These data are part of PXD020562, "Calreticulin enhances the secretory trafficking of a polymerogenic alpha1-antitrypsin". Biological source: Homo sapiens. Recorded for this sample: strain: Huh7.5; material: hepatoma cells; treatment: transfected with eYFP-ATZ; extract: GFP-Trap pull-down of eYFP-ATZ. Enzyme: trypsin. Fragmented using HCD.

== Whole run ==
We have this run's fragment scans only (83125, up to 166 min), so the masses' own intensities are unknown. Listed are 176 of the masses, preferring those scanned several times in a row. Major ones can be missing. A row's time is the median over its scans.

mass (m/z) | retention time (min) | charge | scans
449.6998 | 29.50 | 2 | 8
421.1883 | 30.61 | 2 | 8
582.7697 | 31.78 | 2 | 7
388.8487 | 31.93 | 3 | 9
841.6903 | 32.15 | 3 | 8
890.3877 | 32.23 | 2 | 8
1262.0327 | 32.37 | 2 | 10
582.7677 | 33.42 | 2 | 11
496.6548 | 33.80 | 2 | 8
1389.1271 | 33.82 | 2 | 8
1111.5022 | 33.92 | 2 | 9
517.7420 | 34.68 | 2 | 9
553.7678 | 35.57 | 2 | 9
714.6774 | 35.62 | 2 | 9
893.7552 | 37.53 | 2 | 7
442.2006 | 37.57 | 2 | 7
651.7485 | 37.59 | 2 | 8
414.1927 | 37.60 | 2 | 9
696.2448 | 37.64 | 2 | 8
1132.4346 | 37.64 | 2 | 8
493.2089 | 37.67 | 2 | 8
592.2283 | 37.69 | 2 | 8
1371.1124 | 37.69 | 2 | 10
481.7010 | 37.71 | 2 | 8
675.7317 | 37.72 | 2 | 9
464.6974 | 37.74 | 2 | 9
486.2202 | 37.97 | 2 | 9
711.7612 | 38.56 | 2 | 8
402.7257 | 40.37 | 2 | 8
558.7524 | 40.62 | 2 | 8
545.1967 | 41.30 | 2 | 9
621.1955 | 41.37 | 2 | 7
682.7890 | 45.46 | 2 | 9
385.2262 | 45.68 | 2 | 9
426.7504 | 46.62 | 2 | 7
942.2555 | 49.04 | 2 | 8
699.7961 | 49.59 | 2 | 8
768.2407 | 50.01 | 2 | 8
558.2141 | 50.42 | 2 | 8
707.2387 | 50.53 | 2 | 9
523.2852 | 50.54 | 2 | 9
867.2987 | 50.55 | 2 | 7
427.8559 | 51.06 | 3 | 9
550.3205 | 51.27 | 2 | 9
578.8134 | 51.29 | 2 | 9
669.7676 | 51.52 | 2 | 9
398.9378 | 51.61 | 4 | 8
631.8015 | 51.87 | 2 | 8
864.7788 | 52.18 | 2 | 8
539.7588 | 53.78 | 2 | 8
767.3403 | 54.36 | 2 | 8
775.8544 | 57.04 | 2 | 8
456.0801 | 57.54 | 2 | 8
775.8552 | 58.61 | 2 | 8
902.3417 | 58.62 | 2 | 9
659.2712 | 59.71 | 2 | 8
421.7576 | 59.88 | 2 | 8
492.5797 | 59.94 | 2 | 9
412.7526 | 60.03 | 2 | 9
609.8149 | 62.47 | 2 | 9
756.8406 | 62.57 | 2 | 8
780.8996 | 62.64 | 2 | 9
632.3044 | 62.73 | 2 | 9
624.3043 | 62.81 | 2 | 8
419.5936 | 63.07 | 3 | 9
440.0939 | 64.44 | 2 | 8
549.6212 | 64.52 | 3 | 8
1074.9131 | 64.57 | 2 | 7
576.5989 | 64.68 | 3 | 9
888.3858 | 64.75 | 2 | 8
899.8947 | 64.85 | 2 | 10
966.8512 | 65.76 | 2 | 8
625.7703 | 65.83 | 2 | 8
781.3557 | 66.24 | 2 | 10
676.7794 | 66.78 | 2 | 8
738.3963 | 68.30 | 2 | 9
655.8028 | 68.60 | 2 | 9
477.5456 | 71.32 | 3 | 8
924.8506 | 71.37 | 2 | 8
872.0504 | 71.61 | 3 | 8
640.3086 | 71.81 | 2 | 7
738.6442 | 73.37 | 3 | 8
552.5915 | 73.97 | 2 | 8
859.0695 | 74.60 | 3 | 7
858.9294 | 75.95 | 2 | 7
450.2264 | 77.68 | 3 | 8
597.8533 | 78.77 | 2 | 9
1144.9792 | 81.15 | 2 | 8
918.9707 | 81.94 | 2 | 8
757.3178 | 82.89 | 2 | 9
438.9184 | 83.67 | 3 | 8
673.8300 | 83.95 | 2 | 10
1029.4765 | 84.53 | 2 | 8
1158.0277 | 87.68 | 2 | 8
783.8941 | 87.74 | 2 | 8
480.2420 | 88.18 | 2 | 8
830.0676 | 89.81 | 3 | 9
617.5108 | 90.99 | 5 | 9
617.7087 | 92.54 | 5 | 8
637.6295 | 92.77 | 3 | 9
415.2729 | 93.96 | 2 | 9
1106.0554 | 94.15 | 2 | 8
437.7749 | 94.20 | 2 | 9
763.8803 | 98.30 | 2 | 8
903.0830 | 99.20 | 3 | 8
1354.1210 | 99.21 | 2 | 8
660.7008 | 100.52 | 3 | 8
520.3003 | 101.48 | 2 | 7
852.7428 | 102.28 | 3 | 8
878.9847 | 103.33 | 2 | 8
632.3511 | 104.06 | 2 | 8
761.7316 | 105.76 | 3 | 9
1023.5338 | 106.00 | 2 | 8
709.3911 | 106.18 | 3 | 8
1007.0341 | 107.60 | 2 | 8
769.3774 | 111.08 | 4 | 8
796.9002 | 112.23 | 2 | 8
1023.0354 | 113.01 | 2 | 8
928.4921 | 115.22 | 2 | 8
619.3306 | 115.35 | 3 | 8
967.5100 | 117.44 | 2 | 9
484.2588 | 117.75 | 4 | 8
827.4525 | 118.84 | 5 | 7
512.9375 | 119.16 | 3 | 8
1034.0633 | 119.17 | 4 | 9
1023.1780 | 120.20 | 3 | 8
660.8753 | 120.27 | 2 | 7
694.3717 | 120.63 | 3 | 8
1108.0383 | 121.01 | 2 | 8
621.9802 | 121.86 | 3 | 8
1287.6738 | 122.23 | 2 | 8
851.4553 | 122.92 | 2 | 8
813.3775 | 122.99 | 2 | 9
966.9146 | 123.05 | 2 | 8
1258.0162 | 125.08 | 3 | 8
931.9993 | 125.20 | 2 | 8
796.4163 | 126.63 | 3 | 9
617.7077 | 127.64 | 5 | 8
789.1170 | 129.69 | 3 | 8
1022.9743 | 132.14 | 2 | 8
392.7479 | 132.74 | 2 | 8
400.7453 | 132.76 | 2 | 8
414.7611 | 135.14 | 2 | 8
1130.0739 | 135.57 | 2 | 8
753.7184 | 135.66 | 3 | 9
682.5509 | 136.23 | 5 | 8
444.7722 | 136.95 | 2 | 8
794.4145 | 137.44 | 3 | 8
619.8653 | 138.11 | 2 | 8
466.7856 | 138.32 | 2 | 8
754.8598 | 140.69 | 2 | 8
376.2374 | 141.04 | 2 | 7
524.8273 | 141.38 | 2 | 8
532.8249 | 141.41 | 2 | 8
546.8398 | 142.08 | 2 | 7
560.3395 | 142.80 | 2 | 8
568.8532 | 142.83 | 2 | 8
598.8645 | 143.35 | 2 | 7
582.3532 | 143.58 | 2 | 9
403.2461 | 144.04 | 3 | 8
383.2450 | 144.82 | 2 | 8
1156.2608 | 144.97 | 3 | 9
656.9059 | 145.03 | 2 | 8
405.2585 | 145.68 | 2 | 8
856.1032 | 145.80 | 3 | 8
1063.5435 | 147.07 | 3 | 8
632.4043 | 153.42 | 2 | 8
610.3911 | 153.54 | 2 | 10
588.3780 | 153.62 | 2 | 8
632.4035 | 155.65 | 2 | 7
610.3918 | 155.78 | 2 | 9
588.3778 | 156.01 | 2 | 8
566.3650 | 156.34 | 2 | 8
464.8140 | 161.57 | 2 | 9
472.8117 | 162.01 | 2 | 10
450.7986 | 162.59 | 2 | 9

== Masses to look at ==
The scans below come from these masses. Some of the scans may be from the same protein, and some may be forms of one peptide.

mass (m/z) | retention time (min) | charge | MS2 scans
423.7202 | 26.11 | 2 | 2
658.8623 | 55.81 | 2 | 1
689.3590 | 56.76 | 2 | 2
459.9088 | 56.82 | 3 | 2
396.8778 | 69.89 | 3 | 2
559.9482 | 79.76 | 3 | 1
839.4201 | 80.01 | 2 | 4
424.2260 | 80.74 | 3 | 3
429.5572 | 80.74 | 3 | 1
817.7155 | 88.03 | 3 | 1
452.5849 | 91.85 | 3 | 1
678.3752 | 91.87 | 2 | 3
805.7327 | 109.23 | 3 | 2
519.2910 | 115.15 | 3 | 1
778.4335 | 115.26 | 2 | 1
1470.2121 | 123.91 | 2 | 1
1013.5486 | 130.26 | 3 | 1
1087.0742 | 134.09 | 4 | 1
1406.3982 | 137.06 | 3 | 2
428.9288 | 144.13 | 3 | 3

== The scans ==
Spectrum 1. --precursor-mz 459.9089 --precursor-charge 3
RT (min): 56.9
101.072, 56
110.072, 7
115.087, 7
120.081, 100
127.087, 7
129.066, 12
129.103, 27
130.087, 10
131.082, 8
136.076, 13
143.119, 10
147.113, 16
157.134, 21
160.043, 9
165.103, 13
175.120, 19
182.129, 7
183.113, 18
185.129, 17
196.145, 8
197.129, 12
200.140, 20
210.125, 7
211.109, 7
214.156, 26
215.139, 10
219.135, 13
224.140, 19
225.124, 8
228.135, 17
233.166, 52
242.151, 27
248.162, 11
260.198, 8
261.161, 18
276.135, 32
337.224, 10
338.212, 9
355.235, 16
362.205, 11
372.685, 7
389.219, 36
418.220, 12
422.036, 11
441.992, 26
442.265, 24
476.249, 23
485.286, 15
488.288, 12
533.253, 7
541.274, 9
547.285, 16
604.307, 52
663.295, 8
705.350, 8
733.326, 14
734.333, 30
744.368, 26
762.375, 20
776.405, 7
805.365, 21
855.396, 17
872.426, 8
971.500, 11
Sequence: LFQVQGTGANNTK (prob. 0.99)
Protein: Villin-1 (VIL1, P09327)
Annotated peaks: 101.07 [imm. Q], 120.08 [imm. F], 129.10 [y(1)-H2O], 130.09 [y(1)-NH3], 147.11 [y(1)], 233.17 [a(2)], 248.16 [y(2)], 261.16 [b(2)], 362.21 [y(3)], 372.69 [y(8)-H2O 2+], 389.22 [b(3)], 476.25 [y(4)], 488.29 [b(4)], 547.29 [y(5)], 604.31 [y(6)], 705.35 [y(7)], 744.37 [y(8)-H2O], 762.38 [y(8)], 872.43 [y(9)-H2O], 971.50 [y(10)-H2O]

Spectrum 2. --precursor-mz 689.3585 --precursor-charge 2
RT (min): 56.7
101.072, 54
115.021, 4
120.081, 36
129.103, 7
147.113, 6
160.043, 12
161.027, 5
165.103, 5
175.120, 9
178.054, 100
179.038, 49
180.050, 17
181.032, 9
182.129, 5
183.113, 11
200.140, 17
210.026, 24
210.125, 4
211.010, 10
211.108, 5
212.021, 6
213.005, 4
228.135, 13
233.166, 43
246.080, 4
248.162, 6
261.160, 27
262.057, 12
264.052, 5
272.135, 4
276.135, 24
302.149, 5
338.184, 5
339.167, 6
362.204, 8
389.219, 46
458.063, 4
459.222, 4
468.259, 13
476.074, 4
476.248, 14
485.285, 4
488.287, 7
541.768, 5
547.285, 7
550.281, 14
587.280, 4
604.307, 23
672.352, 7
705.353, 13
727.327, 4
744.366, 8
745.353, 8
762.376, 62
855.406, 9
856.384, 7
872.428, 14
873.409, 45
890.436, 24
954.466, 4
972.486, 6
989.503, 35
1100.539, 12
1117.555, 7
The same neutral mass as scan 1, in a different charge state and at about the same time. Recurring here: that scan's y(1), y(2), y(3), y(4), y(5), y(6), y(7) and y(8).
Sequence: LFQVQGTGANNTK (prob. 0.99)
Protein: Villin-1 (VIL1, P09327)
Annotated peaks: 101.07 [imm. Q], 120.08 [imm. F], 129.10 [y(1)-H2O], 147.11 [y(1)], 200.14 [internal QV-CO], 228.14 [internal QV], 233.17 [a(2)], 248.16 [y(2)], 261.16 [b(2)], 276.14 [internal FQ], 362.20 [y(3)], 389.22 [b(3)], 459.22 [y(4)-NH3], 476.25 [y(4)], 488.29 [b(4)], 547.29 [y(5)], 550.28 [y(11)-H2O 2+], 587.28 [y(6)-NH3], 604.31 [y(6)], 705.35 [y(7)], 744.37 [y(8)-H2O], 745.35 [y(8)-NH3], 762.38 [y(8)], 872.43 [y(9)-H2O], 873.41 [y(9)-NH3], 890.44 [y(9)], 972.49 [y(10)-NH3], 989.50 [y(10)], 1100.54 [y(11)-NH3], 1117.56 [y(11)]

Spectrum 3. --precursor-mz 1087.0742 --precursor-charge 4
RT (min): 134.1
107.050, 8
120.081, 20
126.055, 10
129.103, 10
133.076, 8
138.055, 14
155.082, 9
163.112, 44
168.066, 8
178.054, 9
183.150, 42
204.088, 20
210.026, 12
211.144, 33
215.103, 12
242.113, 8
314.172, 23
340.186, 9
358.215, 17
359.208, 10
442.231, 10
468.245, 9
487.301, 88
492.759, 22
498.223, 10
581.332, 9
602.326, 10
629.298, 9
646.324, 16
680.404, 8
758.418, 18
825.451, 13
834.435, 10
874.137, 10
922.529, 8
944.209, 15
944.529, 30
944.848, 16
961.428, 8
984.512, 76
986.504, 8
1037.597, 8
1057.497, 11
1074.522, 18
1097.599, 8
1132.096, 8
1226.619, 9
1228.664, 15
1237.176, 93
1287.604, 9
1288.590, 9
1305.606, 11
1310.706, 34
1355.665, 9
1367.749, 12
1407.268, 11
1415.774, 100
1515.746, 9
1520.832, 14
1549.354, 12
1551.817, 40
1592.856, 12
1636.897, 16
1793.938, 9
Sequence: VDVFNANSNLSSGPLPIFPLEQLVNKPVEELPEGVDPSRK (prob. 0.99)
Protein: Villin-1 (VIL1, P09327)
Annotated peaks: 120.08 [imm. F], 129.10 [y(1)-H2O], 155.08 [internal GP], 183.15 [internal PL-CO], 211.14 [internal PL], 215.10 [b(2)], 242.11 [internal SGP], 314.17 [b(3)], 340.19 [internal PLE], 358.22 [internal PIF], 468.25 [internal PLEQ], 487.30 [y(4)], 492.76 [y(9) 2+], 498.22 [internal PEGVD], 581.33 [internal PLEQL], 602.33 [y(5)], 629.30 [b(6)-NH3], 646.32 [b(6)], 758.42 [y(7)], 874.14 [y(23) 3+], 961.43 [b(9)], 984.51 [y(9)], 1057.50 [b(10)-NH3], 1074.52 [b(10)], 1097.60 [y(10)], 1132.10 [y(20) 2+], 1226.62 [y(11)], 1228.66 [y(22)-NH3 2+], 1237.18 [y(22) 2+], 1287.60 [b(13)-H2O], 1288.59 [b(13)-NH3], 1305.61 [b(13)], 1310.71 [y(23) 2+], 1355.67 [y(12)], 1407.27 [y(25)-NH3 2+], 1415.77 [y(25) 2+], 1515.75 [b(15)], 1520.83 [y(27) 2+], 1549.35 [y(28) 2+], 1551.82 [y(14)], 1592.86 [y(29) 2+], 1793.94 [y(16)]

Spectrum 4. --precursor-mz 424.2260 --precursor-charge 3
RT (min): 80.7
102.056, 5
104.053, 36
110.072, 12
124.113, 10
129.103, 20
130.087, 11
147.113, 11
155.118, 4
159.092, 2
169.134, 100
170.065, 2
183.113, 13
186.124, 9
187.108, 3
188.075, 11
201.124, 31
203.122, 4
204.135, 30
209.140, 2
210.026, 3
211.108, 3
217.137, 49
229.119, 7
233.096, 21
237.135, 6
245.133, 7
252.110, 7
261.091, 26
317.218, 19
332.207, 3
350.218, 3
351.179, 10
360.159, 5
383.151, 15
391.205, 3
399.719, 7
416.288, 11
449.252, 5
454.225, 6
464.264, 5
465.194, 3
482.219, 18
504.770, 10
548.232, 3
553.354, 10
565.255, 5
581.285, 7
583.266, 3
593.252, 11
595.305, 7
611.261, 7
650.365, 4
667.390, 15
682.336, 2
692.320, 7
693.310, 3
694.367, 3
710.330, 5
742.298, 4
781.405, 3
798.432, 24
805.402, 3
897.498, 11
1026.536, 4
Sequence: LMEVMNHVLGK (prob. 0.99)
Protein: Villin-1 (VIL1, P09327)
Annotated peaks: 102.06 [imm. E], 104.05 [imm. M], 110.07 [imm. H], 129.10 [y(1)-H2O], 130.09 [y(1)-NH3], 147.11 [y(1)], 186.12 [y(2)-H2O], 187.11 [y(2)-NH3], 204.14 [y(2)], 217.14 [a(2)], 245.13 [b(2)], 317.22 [y(3)], 350.22 [internal HVL], 351.18 [internal NHV], 360.16 [internal MEV], 383.15 [internal MNH], 391.21 [y(7)-NH3 2+], 399.72 [y(7) 2+], 416.29 [y(4)], 449.25 [y(8) 2+], 464.26 [internal NHVL], 482.22 [internal VMNH], 504.77 [y(9)-H2O 2+], 650.37 [y(6)-NH3], 667.39 [y(6)], 781.41 [y(7)-NH3], 798.43 [y(7)], 897.50 [y(8)], 1026.54 [y(9)]

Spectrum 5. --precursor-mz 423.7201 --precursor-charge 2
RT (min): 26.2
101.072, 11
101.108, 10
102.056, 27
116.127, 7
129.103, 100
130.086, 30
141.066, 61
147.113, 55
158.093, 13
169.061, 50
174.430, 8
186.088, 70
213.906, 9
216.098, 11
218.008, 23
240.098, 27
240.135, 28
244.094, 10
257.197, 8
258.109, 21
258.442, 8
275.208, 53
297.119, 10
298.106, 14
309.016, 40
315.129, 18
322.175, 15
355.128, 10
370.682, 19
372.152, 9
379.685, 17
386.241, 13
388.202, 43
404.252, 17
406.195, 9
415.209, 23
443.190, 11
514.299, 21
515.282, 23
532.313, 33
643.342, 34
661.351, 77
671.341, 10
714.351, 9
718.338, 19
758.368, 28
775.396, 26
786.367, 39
Sequence: ANEQEKK (prob. 0.99)
Protein: Villin-1 (VIL1, P09327)
Annotated peaks: 101.07 [imm. Q], 101.11 [imm. K], 102.06 [imm. E], 129.10 [y(1)-H2O], 130.09 [y(1)-NH3], 147.11 [y(1)], 158.09 [a(2)], 169.06 [b(2)-NH3], 186.09 [b(2)], 216.10 [internal NE-CO], 240.10 [internal EQ-H2O], 244.09 [internal NE], 257.20 [y(2)-H2O], 258.11 [internal EQ], 275.21 [y(2)], 297.12 [b(3)-H2O], 298.11 [b(3)-NH3], 315.13 [b(3)], 322.18 [y(5)-H2O 2+], 372.15 [internal NEQ], 379.69 [y(6)-NH3 2+], 386.24 [y(3)-H2O], 388.20 [y(6) 2+], 404.25 [y(3)], 415.21 [parent-NH3 2+], 443.19 [b(4)], 514.30 [y(4)-H2O], 515.28 [y(4)-NH3], 532.31 [y(4)], 643.34 [y(5)-H2O], 661.35 [y(5)], 758.37 [y(6)-NH3], 775.40 [y(6)]

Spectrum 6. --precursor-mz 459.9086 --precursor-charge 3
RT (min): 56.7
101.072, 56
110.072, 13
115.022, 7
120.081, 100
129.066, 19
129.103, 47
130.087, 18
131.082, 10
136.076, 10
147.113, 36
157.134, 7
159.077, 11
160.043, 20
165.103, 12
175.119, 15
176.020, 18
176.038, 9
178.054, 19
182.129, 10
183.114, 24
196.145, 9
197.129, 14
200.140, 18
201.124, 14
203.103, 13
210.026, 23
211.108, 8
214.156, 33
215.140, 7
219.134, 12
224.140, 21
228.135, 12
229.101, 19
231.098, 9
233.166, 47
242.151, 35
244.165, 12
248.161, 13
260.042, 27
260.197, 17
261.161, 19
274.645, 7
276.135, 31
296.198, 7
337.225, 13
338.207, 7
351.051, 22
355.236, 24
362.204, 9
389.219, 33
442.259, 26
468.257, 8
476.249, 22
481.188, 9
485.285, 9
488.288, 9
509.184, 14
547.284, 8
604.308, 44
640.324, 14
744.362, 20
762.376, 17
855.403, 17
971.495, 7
The same precursor as scan 1 and at about the same time. Shared peaks include scan 1's b(4), y(1), y(2), y(3), y(4), y(5), y(6) and y(8).
Sequence: LFQVQGTGANNTK (prob. 0.99)
Protein: Villin-1 (VIL1, P09327)
Annotated peaks: 101.07 [imm. Q], 120.08 [imm. F], 129.10 [y(1)-H2O], 130.09 [y(1)-NH3], 147.11 [y(1)], 233.17 [a(2)], 248.16 [y(2)], 261.16 [b(2)], 362.20 [y(3)], 389.22 [b(3)], 476.25 [y(4)], 488.29 [b(4)], 547.28 [y(5)], 604.31 [y(6)], 744.36 [y(8)-H2O], 762.38 [y(8)], 971.50 [y(10)-H2O]

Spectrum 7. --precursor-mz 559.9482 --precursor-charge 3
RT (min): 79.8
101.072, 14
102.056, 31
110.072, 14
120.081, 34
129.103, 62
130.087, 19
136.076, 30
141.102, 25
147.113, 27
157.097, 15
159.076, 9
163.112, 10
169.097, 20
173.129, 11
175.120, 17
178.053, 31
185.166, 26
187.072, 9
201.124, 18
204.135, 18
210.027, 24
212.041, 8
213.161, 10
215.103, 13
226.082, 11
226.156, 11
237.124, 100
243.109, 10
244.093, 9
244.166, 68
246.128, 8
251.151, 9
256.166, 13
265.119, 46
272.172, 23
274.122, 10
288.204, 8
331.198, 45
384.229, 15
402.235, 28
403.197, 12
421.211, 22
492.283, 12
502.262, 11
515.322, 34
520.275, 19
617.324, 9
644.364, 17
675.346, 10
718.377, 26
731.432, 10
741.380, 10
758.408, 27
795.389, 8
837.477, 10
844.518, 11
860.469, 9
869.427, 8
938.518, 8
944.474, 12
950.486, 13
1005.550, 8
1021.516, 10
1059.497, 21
Sequence: TYVGVVDGENELASPK (prob. 0.99)
Protein: Villin-1 (VIL1, P09327)
Annotated peaks: 102.06 [imm. E], 129.10 [y(1)-H2O], 130.09 [y(1)-NH3], 136.08 [imm. Y], 147.11 [y(1)], 157.10 [y(3)-H2O 2+], 159.08 [internal AS], 187.07 [internal GE], 215.10 [internal VD], 226.08 [internal EN-H2O], 226.16 [y(2)-H2O], 237.12 [a(2)], 244.09 [internal EN], 244.17 [y(2)], 256.17 [internal VGV], 265.12 [b(2)], 331.20 [y(3)], 384.23 [y(4)-H2O], 402.24 [y(4)], 403.20 [b(4)-H2O], 421.21 [b(4)], 492.28 [a(5)], 502.26 [b(5)-H2O], 515.32 [y(5)], 520.28 [b(5)], 644.36 [y(6)], 741.38 [y(7)-NH3], 758.41 [y(7)], 944.47 [y(9)], 1059.50 [y(10)]

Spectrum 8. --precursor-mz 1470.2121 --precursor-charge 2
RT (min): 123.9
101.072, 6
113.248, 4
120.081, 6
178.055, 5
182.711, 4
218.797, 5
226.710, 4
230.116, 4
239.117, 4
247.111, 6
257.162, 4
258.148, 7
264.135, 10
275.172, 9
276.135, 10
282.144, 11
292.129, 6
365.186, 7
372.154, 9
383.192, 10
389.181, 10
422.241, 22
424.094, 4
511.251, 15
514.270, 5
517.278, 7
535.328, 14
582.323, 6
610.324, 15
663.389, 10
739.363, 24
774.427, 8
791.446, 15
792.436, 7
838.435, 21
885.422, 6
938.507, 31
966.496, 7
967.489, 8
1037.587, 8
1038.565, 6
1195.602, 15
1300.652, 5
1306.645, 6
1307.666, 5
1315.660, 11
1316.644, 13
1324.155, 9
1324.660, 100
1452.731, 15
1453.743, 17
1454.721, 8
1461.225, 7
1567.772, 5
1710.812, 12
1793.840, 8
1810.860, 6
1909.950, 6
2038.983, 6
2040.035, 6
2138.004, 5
Sequence: QYPPSTQVEVQN[Deamidated]DGAESAVFQQLFQK (prob. 0.80); else QYPPSTQVEVQ[Deamidated]NDGAESAVFQQLFQK (prob. 0.15)
Positional isomers that this scan does not fully resolve.
Protein: Villin-1 (VIL1, P09327)
Annotated peaks, assuming the first: 101.07 [a(1)], 120.08 [imm. F], 230.12 [internal TQ], 257.16 [y(2)-H2O], 258.15 [y(2)-NH3], 264.14 [a(2)], 275.17 [y(2)], 276.14 [internal FQ], 282.14 [internal PPS], 292.13 [b(2)], 372.15 [b(3)-NH3], 383.19 [internal PPST], 389.18 [b(3)], 422.24 [y(3)], 511.25 [internal PPSTQ], 517.28 [internal FQQL], 535.33 [y(4)], 610.32 [internal PPSTQV], 663.39 [y(5)], 774.43 [y(6)-NH3], 791.45 [y(6)], 938.51 [y(7)], 1037.59 [y(8)], 1307.67 [y(11)-NH3], 1315.66 [y(24)-H2O 2+], 1324.66 [y(24) 2+], 1452.73 [y(13)], 1453.74 [y(13) iso1], 1461.23 [parent-H2O 2+], 1567.77 [y(14)], 1793.84 [y(16)-NH3], 1810.86 [y(16)], 1909.95 [y(17)], 2038.98 [y(18)], 2138.00 [y(19)]

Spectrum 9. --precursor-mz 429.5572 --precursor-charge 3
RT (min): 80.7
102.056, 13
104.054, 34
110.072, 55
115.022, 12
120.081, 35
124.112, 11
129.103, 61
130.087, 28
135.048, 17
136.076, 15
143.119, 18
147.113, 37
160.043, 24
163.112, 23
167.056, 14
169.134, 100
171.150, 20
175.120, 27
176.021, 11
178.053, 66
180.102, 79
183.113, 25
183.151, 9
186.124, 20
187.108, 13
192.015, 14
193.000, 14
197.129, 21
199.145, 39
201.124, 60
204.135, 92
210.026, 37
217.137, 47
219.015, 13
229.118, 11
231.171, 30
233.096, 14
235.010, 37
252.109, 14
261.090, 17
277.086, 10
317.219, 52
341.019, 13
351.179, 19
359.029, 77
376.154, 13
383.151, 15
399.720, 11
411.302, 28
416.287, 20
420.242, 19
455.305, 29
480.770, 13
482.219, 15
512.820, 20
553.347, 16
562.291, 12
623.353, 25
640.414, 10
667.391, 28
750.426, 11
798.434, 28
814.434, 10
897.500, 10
Compared with scan 4, the neutral mass is about 15.99 Da heavier. The peaks in common include that scan's y(1), y(2), y(3), y(4), y(6), y(7), y(7) 2+ and y(8).
Sequence: LM[Oxidation]EVMNHVLGK (prob. 0.98)
Protein: Villin-1 (VIL1, P09327)
Annotated peaks: 102.06 [imm. E], 104.05 [imm. M], 110.07 [imm. H], 129.10 [y(1)-H2O], 130.09 [y(1)-NH3], 147.11 [y(1)], 186.12 [y(2)-H2O], 187.11 [y(2)-NH3], 197.13 [b(2)-CH4SO], 204.14 [y(2)], 317.22 [y(3)], 351.18 [internal NHV], 376.15 [internal M[Oxidation]EV], 383.15 [internal MNH], 399.72 [y(7) 2+], 416.29 [y(4)], 482.22 [internal VMNH], 553.35 [y(5)], 667.39 [y(6)], 798.43 [y(7)], 897.50 [y(8)]

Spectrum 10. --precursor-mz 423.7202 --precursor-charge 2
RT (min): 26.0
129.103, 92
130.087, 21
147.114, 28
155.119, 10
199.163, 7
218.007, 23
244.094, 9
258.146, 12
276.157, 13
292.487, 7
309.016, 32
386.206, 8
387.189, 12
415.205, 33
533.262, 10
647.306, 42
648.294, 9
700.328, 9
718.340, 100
Sequence: KANEQEK (prob. 0.99)
Protein: Villin-1 (VIL1, P09327)
Annotated peaks: 129.10 [y(1)-H2O], 130.09 [y(1)-NH3], 147.11 [y(1)], 244.09 [internal NE], 258.15 [y(2)-H2O], 276.16 [y(2)], 386.21 [y(3)-H2O], 387.19 [y(3)-NH3], 415.21 [parent-NH3 2+], 533.26 [y(4)], 647.31 [y(5)], 700.33 [b(6)], 718.34 [y(6)]

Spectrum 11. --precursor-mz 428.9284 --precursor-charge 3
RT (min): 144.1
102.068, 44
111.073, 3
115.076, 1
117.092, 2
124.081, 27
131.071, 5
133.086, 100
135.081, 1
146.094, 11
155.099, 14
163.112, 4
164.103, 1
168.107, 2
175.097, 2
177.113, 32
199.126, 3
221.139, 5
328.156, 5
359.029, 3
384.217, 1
Sequence: not identified

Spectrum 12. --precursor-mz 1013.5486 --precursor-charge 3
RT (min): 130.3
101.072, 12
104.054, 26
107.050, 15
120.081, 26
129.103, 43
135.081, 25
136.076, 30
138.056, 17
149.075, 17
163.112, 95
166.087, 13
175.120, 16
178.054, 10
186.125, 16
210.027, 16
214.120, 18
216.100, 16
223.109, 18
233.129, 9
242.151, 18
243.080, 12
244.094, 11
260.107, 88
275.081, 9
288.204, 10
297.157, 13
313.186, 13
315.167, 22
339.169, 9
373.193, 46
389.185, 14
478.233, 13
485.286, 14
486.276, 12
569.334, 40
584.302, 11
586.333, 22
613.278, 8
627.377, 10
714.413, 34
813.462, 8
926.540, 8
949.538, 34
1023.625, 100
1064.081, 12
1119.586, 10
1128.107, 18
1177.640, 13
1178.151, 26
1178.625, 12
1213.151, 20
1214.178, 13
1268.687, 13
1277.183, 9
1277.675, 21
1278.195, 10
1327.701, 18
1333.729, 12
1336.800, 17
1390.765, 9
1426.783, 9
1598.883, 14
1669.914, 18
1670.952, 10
Sequence: MQILQAVQTNELAFDNAKPVISPLELR (prob. 0.99)
Protein: Serine/threonine-protein kinase N2 (PKN2, Q16513)
Annotated peaks: 101.07 [imm. Q], 104.05 [imm. M], 120.08 [imm. F], 175.12 [y(1)], 216.10 [internal TN], 242.15 [internal QI], 243.08 [b(2)-NH3], 244.09 [internal NE], 260.11 [b(2)], 288.20 [y(2)], 313.19 [internal LQA], 373.19 [b(3)], 486.28 [b(4)], 627.38 [y(5)], 714.41 [y(6)], 1023.63 [y(9)], 1064.08 [y(19) 2+], 1119.59 [y(20)-NH3 2+], 1128.11 [y(20) 2+], 1177.64 [y(21) 2+], 1178.15 [y(21) 2+ iso1], 1213.15 [y(22) 2+], 1268.69 [y(23)-NH3 2+], 1277.18 [y(23) 2+], 1277.68 [y(23) 2+ iso1], 1333.73 [y(24) 2+], 1336.80 [y(12)], 1598.88 [y(14)], 1669.91 [y(15)]

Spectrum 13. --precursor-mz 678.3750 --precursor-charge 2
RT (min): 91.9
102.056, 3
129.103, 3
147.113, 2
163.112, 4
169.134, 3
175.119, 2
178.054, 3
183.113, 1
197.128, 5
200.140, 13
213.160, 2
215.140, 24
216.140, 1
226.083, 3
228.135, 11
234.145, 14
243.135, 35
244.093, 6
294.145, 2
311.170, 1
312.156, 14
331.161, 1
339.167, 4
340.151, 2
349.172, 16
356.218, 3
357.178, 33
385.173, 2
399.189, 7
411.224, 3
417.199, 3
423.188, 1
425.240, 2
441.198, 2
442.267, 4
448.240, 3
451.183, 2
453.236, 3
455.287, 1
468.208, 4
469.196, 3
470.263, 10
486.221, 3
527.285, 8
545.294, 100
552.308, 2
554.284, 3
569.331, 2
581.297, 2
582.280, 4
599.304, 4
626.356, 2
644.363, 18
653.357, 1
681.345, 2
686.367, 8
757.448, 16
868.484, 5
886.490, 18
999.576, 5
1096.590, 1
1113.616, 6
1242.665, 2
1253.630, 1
Sequence: IENLELVPVDSK (prob. 0.99)
Protein: Villin-1 (VIL1, P09327)
Annotated peaks: 102.06 [imm. E], 129.10 [y(1)-H2O], 147.11 [y(1)], 169.13 [internal VP-CO], 197.13 [internal VP], 200.14 [internal NL-CO], 213.16 [internal LV], 215.14 [a(2)], 226.08 [internal EN-H2O], 228.14 [internal NL], 234.15 [y(2)], 243.14 [b(2)], 244.09 [internal EN], 312.16 [internal PVD], 331.16 [y(3)-H2O], 339.17 [b(3)-H2O], 340.15 [b(3)-NH3], 349.17 [y(3)], 356.22 [internal LEL], 357.18 [b(3)], 399.19 [internal PVDS], 411.22 [internal VPVD], 442.27 [a(4)], 448.24 [y(4)], 453.24 [b(4)-NH3], 455.29 [internal LELV], 470.26 [b(4)], 486.22 [internal ENLE], 527.29 [y(5)-H2O], 545.29 [y(5)], 581.30 [b(5)-H2O], 582.28 [b(5)-NH3], 599.30 [b(5)], 626.36 [y(6)-H2O], 644.36 [y(6)], 757.45 [y(7)], 868.48 [y(8)-H2O], 886.49 [y(8)], 999.58 [y(9)], 1096.59 [y(10)-NH3], 1113.62 [y(10)], 1242.67 [y(11)]

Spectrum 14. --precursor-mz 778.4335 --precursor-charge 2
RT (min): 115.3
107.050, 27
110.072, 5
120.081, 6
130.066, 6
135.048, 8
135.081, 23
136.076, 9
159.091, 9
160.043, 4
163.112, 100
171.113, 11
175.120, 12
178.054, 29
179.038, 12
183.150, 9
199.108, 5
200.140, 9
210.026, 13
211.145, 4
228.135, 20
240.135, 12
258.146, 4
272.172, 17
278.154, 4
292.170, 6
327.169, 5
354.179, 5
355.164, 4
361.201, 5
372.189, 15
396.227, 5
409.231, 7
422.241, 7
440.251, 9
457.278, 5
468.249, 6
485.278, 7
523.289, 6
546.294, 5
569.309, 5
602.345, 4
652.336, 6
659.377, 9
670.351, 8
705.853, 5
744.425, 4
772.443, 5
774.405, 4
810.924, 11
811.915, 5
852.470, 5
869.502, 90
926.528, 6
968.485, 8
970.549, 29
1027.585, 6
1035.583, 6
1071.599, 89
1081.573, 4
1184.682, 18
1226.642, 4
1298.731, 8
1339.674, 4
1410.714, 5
Sequence: GSLNITTPGLQIWR (prob. 0.99)
Protein: Villin-1 (VIL1, P09327)
Annotated peaks: 159.09 [imm. W], 171.11 [internal GL], 175.12 [y(1)], 199.11 [internal TP], 200.14 [internal LN-CO], 228.14 [internal LN], 240.14 [b(3)-H2O], 258.15 [b(3)], 354.18 [b(4)-H2O], 355.16 [b(4)-NH3], 361.20 [y(2)], 372.19 [b(4)], 396.23 [internal PGLQ], 457.28 [a(5)], 468.25 [b(5)-NH3], 485.28 [b(5)], 602.35 [y(4)], 772.44 [y(6)], 852.47 [y(7)-NH3], 869.50 [y(7)], 970.55 [y(8)], 1071.60 [y(9)], 1184.68 [y(10)], 1298.73 [y(11)]

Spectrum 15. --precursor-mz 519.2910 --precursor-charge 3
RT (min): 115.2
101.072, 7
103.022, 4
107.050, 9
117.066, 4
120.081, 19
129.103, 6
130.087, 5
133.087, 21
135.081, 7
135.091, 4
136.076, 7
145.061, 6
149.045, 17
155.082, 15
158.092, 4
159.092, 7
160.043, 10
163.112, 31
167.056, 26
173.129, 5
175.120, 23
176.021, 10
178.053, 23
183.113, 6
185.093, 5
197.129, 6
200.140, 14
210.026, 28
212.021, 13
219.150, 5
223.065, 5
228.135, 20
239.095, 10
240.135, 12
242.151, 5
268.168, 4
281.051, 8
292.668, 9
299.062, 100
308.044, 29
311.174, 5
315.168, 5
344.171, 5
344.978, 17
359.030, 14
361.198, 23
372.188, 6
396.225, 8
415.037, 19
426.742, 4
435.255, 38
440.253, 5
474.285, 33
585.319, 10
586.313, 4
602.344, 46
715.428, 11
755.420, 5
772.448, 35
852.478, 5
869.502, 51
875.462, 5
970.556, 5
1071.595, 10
The same neutral mass as scan 14, at another charge and at about the same time. Shared peaks include scan 14's b(4), y(1), y(2), y(4), y(6), y(7), y(8) and y(9).
Sequence: GSLNITTPGLQIWR (prob. 0.99)
Protein: Villin-1 (VIL1, P09327)
Annotated peaks: 101.07 [imm. Q], 117.07 [a(2)], 145.06 [b(2)], 158.09 [y(1)-NH3], 159.09 [imm. W], 175.12 [y(1)], 240.14 [b(3)-H2O], 268.17 [internal PGL], 315.17 [internal SLN], 344.17 [y(2)-NH3], 361.20 [y(2)], 372.19 [b(4)], 396.23 [internal PGLQ], 426.74 [y(7)-NH3 2+], 435.26 [y(7) 2+], 474.29 [y(3)], 585.32 [y(4)-NH3], 602.34 [y(4)], 715.43 [y(5)], 755.42 [y(6)-NH3], 772.45 [y(6)], 852.48 [y(7)-NH3], 869.50 [y(7)], 970.56 [y(8)], 1071.60 [y(9)]

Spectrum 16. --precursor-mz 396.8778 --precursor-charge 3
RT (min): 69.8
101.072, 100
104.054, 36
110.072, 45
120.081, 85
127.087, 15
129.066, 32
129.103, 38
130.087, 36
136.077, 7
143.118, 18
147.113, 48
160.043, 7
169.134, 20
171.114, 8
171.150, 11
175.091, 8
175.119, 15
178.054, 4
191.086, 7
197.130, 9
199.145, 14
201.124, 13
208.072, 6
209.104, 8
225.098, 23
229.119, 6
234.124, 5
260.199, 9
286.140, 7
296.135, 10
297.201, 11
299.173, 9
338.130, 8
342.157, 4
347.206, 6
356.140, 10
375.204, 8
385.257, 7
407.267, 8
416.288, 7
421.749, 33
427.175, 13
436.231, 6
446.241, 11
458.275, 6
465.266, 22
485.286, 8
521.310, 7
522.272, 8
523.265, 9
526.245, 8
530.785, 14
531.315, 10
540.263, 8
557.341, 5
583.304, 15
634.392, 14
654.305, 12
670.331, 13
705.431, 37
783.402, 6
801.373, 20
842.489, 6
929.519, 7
Sequence: GAMSHALNFIK (prob. 0.99)
Protein: Villin-1 (VIL1, P09327)
Annotated peaks: 101.07 [a(2)], 104.05 [imm. M], 110.07 [imm. H], 120.08 [imm. F], 129.07 [b(2)], 129.10 [y(1)-H2O], 130.09 [y(1)-NH3], 147.11 [y(1)], 209.10 [internal HA], 225.10 [internal SH], 260.20 [y(2)], 296.14 [internal SHA], 299.17 [internal ALN], 338.13 [internal MSH-H2O], 356.14 [internal MSH], 375.20 [internal LNF], 407.27 [y(3)], 421.75 [y(7) 2+], 427.18 [internal AMSH], 436.23 [internal HALN], 446.24 [internal ALNF], 465.27 [y(8) 2+], 521.31 [y(4)], 522.27 [y(9)-NH3 2+], 530.79 [y(9) 2+], 634.39 [y(5)], 705.43 [y(6)], 842.49 [y(7)], 929.52 [y(8)]

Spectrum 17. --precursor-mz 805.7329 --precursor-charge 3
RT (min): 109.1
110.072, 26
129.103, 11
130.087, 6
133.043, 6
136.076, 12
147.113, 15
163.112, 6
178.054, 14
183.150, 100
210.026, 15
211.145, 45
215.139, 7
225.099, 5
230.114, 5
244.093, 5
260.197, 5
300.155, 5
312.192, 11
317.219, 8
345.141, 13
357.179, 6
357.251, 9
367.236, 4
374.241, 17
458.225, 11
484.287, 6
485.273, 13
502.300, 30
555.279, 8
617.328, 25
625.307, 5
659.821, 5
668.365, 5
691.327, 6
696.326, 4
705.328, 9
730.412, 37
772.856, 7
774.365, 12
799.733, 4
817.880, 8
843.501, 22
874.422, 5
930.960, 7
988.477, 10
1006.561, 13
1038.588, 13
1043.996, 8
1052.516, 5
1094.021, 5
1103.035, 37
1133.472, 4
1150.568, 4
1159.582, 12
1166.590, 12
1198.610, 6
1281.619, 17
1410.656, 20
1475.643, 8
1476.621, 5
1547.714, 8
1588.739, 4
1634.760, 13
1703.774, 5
Sequence: PLTQDLLSHEDC[Carbamidomethyl]YILDQGGLK (prob. 0.99)
Protein: Villin-1 (VIL1, P09327)
Annotated peaks: 110.07 [imm. H], 129.10 [y(1)-H2O], 130.09 [y(1)-NH3], 133.04 [imm. C(cam)], 136.08 [imm. Y], 147.11 [y(1)], 183.15 [a(2)], 211.15 [b(2)], 215.14 [internal LT], 225.10 [internal SH], 230.11 [internal TQ], 244.09 [internal QD], 260.20 [y(2)], 312.19 [b(3)], 317.22 [y(3)], 345.14 [internal TQD], 357.18 [internal QDL], 374.24 [y(4)], 458.23 [internal LTQD], 485.27 [y(5)-NH3], 502.30 [y(5)], 555.28 [b(5)], 617.33 [y(6)], 625.31 [b(11) 2+], 668.37 [b(6)], 696.33 [b(12)-H2O 2+], 705.33 [b(12) 2+], 730.41 [y(7)], 774.37 [y(13) 2+], 799.73 [parent-H2O 3+], 817.88 [y(14) 2+], 843.50 [y(8)], 874.42 [y(15) 2+], 930.96 [y(16) 2+], 988.48 [y(17) 2+], 1006.56 [y(9)], 1044.00 [y(18)-NH3 2+], 1052.52 [y(18) 2+], 1094.02 [y(19)-H2O 2+], 1103.04 [y(19) 2+], 1150.57 [y(20)-H2O 2+], 1159.58 [y(20) 2+], 1166.59 [y(10)], 1281.62 [y(11)], 1410.66 [y(12)], 1547.71 [y(13)], 1634.76 [y(14)]

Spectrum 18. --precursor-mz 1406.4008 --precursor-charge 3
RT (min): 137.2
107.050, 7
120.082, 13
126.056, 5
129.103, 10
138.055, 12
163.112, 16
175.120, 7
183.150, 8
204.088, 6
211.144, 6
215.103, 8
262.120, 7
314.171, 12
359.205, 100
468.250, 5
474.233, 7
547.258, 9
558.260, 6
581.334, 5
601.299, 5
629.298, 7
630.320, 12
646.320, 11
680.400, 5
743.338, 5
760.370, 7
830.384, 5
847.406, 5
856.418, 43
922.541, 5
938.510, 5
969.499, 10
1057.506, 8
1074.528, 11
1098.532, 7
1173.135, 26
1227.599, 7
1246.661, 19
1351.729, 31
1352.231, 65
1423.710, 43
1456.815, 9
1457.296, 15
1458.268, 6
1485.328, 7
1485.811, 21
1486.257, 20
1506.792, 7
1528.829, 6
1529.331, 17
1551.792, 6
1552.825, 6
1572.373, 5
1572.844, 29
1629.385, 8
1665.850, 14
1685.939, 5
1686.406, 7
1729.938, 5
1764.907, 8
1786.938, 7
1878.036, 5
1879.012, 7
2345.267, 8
Relative to scan 3, this peptide measures about 128.09 Da lighter. Recurring here: scan 3's b(2), b(3), b(6) and b(10). Shifted by that mass: that scan's y(4) to 359.21 (y(3) here), y(5) to 474.23 (y(4) here), y(7) to 630.32 (y(6) here), y(9) to 856.42 (y(8) here), y(10) to 969.50 (y(9) here).
Sequence: VDVFNANSNLSSGPLPIFPLEQLVNKPVEELPEGVDPSR (prob. 0.99)
Protein: Villin-1 (VIL1, P09327)
Annotated peaks: 120.08 [imm. F], 175.12 [y(1)], 183.15 [internal PL-CO], 211.14 [internal PL], 215.10 [b(2)], 262.12 [internal FN], 314.17 [b(3)], 359.21 [y(3)], 468.25 [internal PLEQ], 474.23 [y(4)], 558.26 [b(5)-NH3], 581.33 [internal PLEQL], 629.30 [b(6)-NH3], 630.32 [y(6)], 646.32 [b(6)], 680.40 [internal PLEQLV], 743.34 [b(7)-NH3], 760.37 [b(7)], 830.38 [b(8)-NH3], 847.41 [b(8)], 856.42 [y(8)], 969.50 [y(9)], 1057.51 [b(10)-NH3], 1074.53 [b(10)], 1098.53 [y(10)], 1173.14 [y(21) 2+], 1227.60 [y(11)], 1246.66 [y(22) 2+], 1351.73 [y(24) 2+], 1352.23 [y(24) 2+ iso1], 1423.71 [y(13)], 1456.82 [y(26) 2+], 1485.33 [y(27) 2+], 1528.83 [y(28) 2+], 1529.33 [y(28) 2+ iso1], 1551.79 [y(14)], 1665.85 [y(15)], 1729.94 [b(32) 2+], 1764.91 [y(16)], 1879.01 [y(35) 2+], 2345.27 [y(21)]

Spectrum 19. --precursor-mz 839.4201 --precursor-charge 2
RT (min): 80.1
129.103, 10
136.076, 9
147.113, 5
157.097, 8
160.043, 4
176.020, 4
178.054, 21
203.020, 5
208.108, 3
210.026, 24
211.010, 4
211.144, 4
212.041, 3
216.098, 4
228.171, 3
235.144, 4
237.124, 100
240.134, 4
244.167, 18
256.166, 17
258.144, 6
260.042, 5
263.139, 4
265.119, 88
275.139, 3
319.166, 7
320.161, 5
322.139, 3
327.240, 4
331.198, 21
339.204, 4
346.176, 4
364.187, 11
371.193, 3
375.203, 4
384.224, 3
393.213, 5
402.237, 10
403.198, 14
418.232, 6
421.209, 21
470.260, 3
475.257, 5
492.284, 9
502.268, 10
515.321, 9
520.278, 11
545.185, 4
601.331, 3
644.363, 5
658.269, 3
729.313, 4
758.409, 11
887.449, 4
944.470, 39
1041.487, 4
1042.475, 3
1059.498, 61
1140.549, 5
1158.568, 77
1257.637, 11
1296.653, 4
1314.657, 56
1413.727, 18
The same neutral mass as scan 7, at another charge and at about the same time. Recurring here: that scan's y(2), y(3), y(4), y(5), y(6), y(7), y(9) and y(10).
Sequence: TYVGVVDGENELASPK (prob. 0.99)
Protein: Villin-1 (VIL1, P09327)
Annotated peaks: 129.10 [y(1)-H2O], 136.08 [imm. Y], 147.11 [y(1)], 157.10 [internal VG], 235.14 [internal YV-CO], 237.12 [a(2)], 244.17 [y(2)], 256.17 [internal VGV], 263.14 [internal YV], 265.12 [b(2)], 320.16 [internal YVG], 331.20 [y(3)], 346.18 [b(3)-H2O], 364.19 [b(3)], 371.19 [internal GVVD], 384.22 [y(4)-H2O], 393.21 [a(4)], 402.24 [y(4)], 403.20 [b(4)-H2O], 421.21 [b(4)], 492.28 [a(5)], 502.27 [b(5)-H2O], 515.32 [y(5)], 520.28 [b(5)], 601.33 [b(6)-H2O], 644.36 [y(6)], 758.41 [y(7)], 887.45 [y(8)], 944.47 [y(9)], 1041.49 [y(10)-H2O], 1042.48 [y(10)-NH3], 1059.50 [y(10)], 1140.55 [y(11)-H2O], 1158.57 [y(11)], 1257.64 [y(12)], 1296.65 [y(13)-H2O], 1314.66 [y(13)], 1413.73 [y(14)]

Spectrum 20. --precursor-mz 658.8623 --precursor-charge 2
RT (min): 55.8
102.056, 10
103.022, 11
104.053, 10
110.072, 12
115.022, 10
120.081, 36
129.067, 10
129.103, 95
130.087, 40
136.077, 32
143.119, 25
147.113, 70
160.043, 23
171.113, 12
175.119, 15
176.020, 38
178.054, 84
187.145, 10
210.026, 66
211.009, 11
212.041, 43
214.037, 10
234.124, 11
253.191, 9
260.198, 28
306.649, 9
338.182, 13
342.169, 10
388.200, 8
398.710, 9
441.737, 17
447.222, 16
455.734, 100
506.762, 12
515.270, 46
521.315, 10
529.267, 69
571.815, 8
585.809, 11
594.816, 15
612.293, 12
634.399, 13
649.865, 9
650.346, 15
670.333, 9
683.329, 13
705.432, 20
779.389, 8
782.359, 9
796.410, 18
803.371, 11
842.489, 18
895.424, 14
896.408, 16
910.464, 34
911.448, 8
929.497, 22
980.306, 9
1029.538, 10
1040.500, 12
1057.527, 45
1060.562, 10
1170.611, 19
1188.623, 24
Relative to scan 16, the neutral mass is about 128.10 Da heavier. Shared peaks include that scan's y(1), y(2), y(4), y(5), y(6) and y(7).
Sequence: KGAMSHALNFIK (prob. 0.99)
Protein: Villin-1 (VIL1, P09327)
Annotated peaks: 104.05 [imm. M], 110.07 [imm. H], 120.08 [imm. F], 129.07 [internal GA], 129.10 [y(1)-H2O], 130.09 [y(1)-NH3], 147.11 [y(1)], 260.20 [y(2)], 306.65 [b(6) 2+], 342.17 [b(7) 2+], 388.20 [b(4)], 398.71 [b(8) 2+], 447.22 [b(9)-NH3 2+], 455.73 [b(9) 2+], 521.32 [y(4)], 529.27 [b(10) 2+], 585.81 [b(11) 2+], 594.82 [y(11) 2+], 612.29 [b(6)], 634.40 [y(5)], 649.87 [parent-H2O 2+], 650.35 [parent-NH3 2+], 683.33 [b(7)], 705.43 [y(6)], 779.39 [b(8)-NH3], 796.41 [b(8)], 842.49 [y(7)], 910.46 [b(9)], 1029.54 [a(10)], 1040.50 [b(10)-NH3], 1057.53 [b(10)], 1060.56 [y(9)], 1170.61 [b(11)], 1188.62 [y(11)]

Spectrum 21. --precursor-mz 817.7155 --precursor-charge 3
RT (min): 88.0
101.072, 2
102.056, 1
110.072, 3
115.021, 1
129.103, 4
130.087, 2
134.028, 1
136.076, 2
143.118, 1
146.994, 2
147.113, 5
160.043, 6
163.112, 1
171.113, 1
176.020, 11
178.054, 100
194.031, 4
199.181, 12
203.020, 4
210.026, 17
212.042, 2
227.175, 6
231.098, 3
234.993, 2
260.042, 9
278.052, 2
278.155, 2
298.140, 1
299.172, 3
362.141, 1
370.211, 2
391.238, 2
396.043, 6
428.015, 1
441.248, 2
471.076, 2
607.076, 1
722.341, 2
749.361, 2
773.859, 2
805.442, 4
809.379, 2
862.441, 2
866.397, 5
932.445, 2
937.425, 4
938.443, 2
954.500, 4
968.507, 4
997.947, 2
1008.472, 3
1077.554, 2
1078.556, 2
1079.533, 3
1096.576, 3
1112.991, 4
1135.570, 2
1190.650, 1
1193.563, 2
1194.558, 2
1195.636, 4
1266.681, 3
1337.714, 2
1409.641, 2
Sequence: LLTEMVMSHSQ[Deamidated]GGAAAGSSEDLMK (prob. 0.85); else LLTEMVMSHSQGGAAAGSSEDLMK with an M+1 precursor (prob. 0.05)
The 1 Da shift has two readings: isotope or deamidation.
Protein: ADP-ribosylation factor-binding protein GGA1 (GGA1, Q9UJY5)
Annotated peaks, assuming the first: 102.06 [imm. E], 110.07 [imm. H], 129.10 [y(1)-H2O], 130.09 [y(1)-NH3], 147.11 [y(1)], 199.18 [a(2)], 227.18 [b(2)], 278.16 [y(2)], 391.24 [y(3)], 722.34 [y(6)], 773.86 [y(16) 2+], 809.38 [y(7)], 866.40 [y(8)], 937.43 [y(9)], 997.95 [y(20) 2+], 1008.47 [y(10)], 1112.99 [y(22) 2+], 1193.56 [y(13)], 1194.56 [y(13) iso1], 1409.64 [y(15)]

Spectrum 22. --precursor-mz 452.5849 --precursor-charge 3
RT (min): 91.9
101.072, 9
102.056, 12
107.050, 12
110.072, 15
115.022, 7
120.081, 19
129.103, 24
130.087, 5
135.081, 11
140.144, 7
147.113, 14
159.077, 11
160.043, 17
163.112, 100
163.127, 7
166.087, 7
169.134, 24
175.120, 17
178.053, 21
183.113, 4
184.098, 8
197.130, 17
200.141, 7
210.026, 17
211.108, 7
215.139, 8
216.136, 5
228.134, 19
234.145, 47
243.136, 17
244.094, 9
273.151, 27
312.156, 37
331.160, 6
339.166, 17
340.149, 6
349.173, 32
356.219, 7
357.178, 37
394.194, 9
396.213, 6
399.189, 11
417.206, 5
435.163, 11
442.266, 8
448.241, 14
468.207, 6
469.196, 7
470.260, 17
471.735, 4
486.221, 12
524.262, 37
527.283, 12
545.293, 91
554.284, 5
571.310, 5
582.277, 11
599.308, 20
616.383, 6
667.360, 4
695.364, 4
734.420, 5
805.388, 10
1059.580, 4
The same neutral mass as scan 13, in a different charge state and at about the same time. The peaks in common include scan 13's b(3), b(4), b(5), y(1), y(2), y(3), y(4) and y(5).
Sequence: IENLELVPVDSK (prob. 0.99)
Protein: Villin-1 (VIL1, P09327)
Annotated peaks: 102.06 [imm. E], 129.10 [y(1)-H2O], 130.09 [y(1)-NH3], 147.11 [y(1)], 166.09 [y(3)-H2O 2+], 215.14 [a(2)], 216.14 [y(2)-H2O], 234.15 [y(2)], 243.14 [b(2)], 273.15 [y(5) 2+], 312.16 [internal PVD], 331.16 [y(3)-H2O], 339.17 [b(3)-H2O], 340.15 [b(3)-NH3], 349.17 [y(3)], 356.22 [internal LEL], 357.18 [b(3)], 399.19 [internal PVDS], 442.27 [a(4)], 448.24 [y(4)], 470.26 [b(4)], 486.22 [internal ENLE], 527.28 [y(5)-H2O], 545.29 [y(5)], 571.31 [a(5)], 582.28 [b(5)-NH3], 599.31 [b(5)], 695.36 [b(6)-NH3]

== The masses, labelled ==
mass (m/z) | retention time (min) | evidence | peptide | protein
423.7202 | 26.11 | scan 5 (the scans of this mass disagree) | ANEQEKK | VIL1
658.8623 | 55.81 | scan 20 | KGAMSHALNFIK | VIL1
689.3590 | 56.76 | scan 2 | LFQVQGTGANNTK | VIL1
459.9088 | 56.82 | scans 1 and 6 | LFQVQGTGANNTK | VIL1
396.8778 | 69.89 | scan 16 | GAMSHALNFIK | VIL1
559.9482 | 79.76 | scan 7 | TYVGVVDGENELASPK | VIL1
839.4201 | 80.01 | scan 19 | TYVGVVDGENELASPK | VIL1
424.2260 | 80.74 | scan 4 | LMEVMNHVLGK | VIL1
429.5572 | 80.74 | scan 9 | LM[Oxidation]EVMNHVLGK | VIL1
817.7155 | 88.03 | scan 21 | LLTEMVMSHSQ[Deamidated]GGAAAGSSEDLMK | GGA1
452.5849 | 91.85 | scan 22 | IENLELVPVDSK | VIL1
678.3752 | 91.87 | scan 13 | IENLELVPVDSK | VIL1
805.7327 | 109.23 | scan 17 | PLTQDLLSHEDC[Carbamidomethyl]YILDQGGLK | VIL1
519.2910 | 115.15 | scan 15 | GSLNITTPGLQIWR | VIL1
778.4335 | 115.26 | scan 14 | GSLNITTPGLQIWR | VIL1
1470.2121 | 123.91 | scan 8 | QYPPSTQVEVQN[Deamidated]DGAESAVFQQLFQK (site uncertain) | VIL1
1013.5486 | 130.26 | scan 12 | MQILQAVQTNELAFDNAKPVISPLELR | PKN2
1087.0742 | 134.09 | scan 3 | VDVFNANSNLSSGPLPIFPLEQLVNKPVEELPEGVDPSRK | VIL1
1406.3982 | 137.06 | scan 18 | VDVFNANSNLSSGPLPIFPLEQLVNKPVEELPEGVDPSR | VIL1
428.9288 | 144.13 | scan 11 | unassigned | -

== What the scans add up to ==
- Scans 1, 2, 3, 4, 5, 6, 7, 8, 9, 10, 13, 14, 15, 16, 17, 18, 19, 20 and 22: 13 peptides of Villin-1 (VIL1, P09327). These scans cover residues 10-23, 206-232, 274-294, 302-320, 323-348, 405-416, 517-529 and 750-789 of its 827 residues.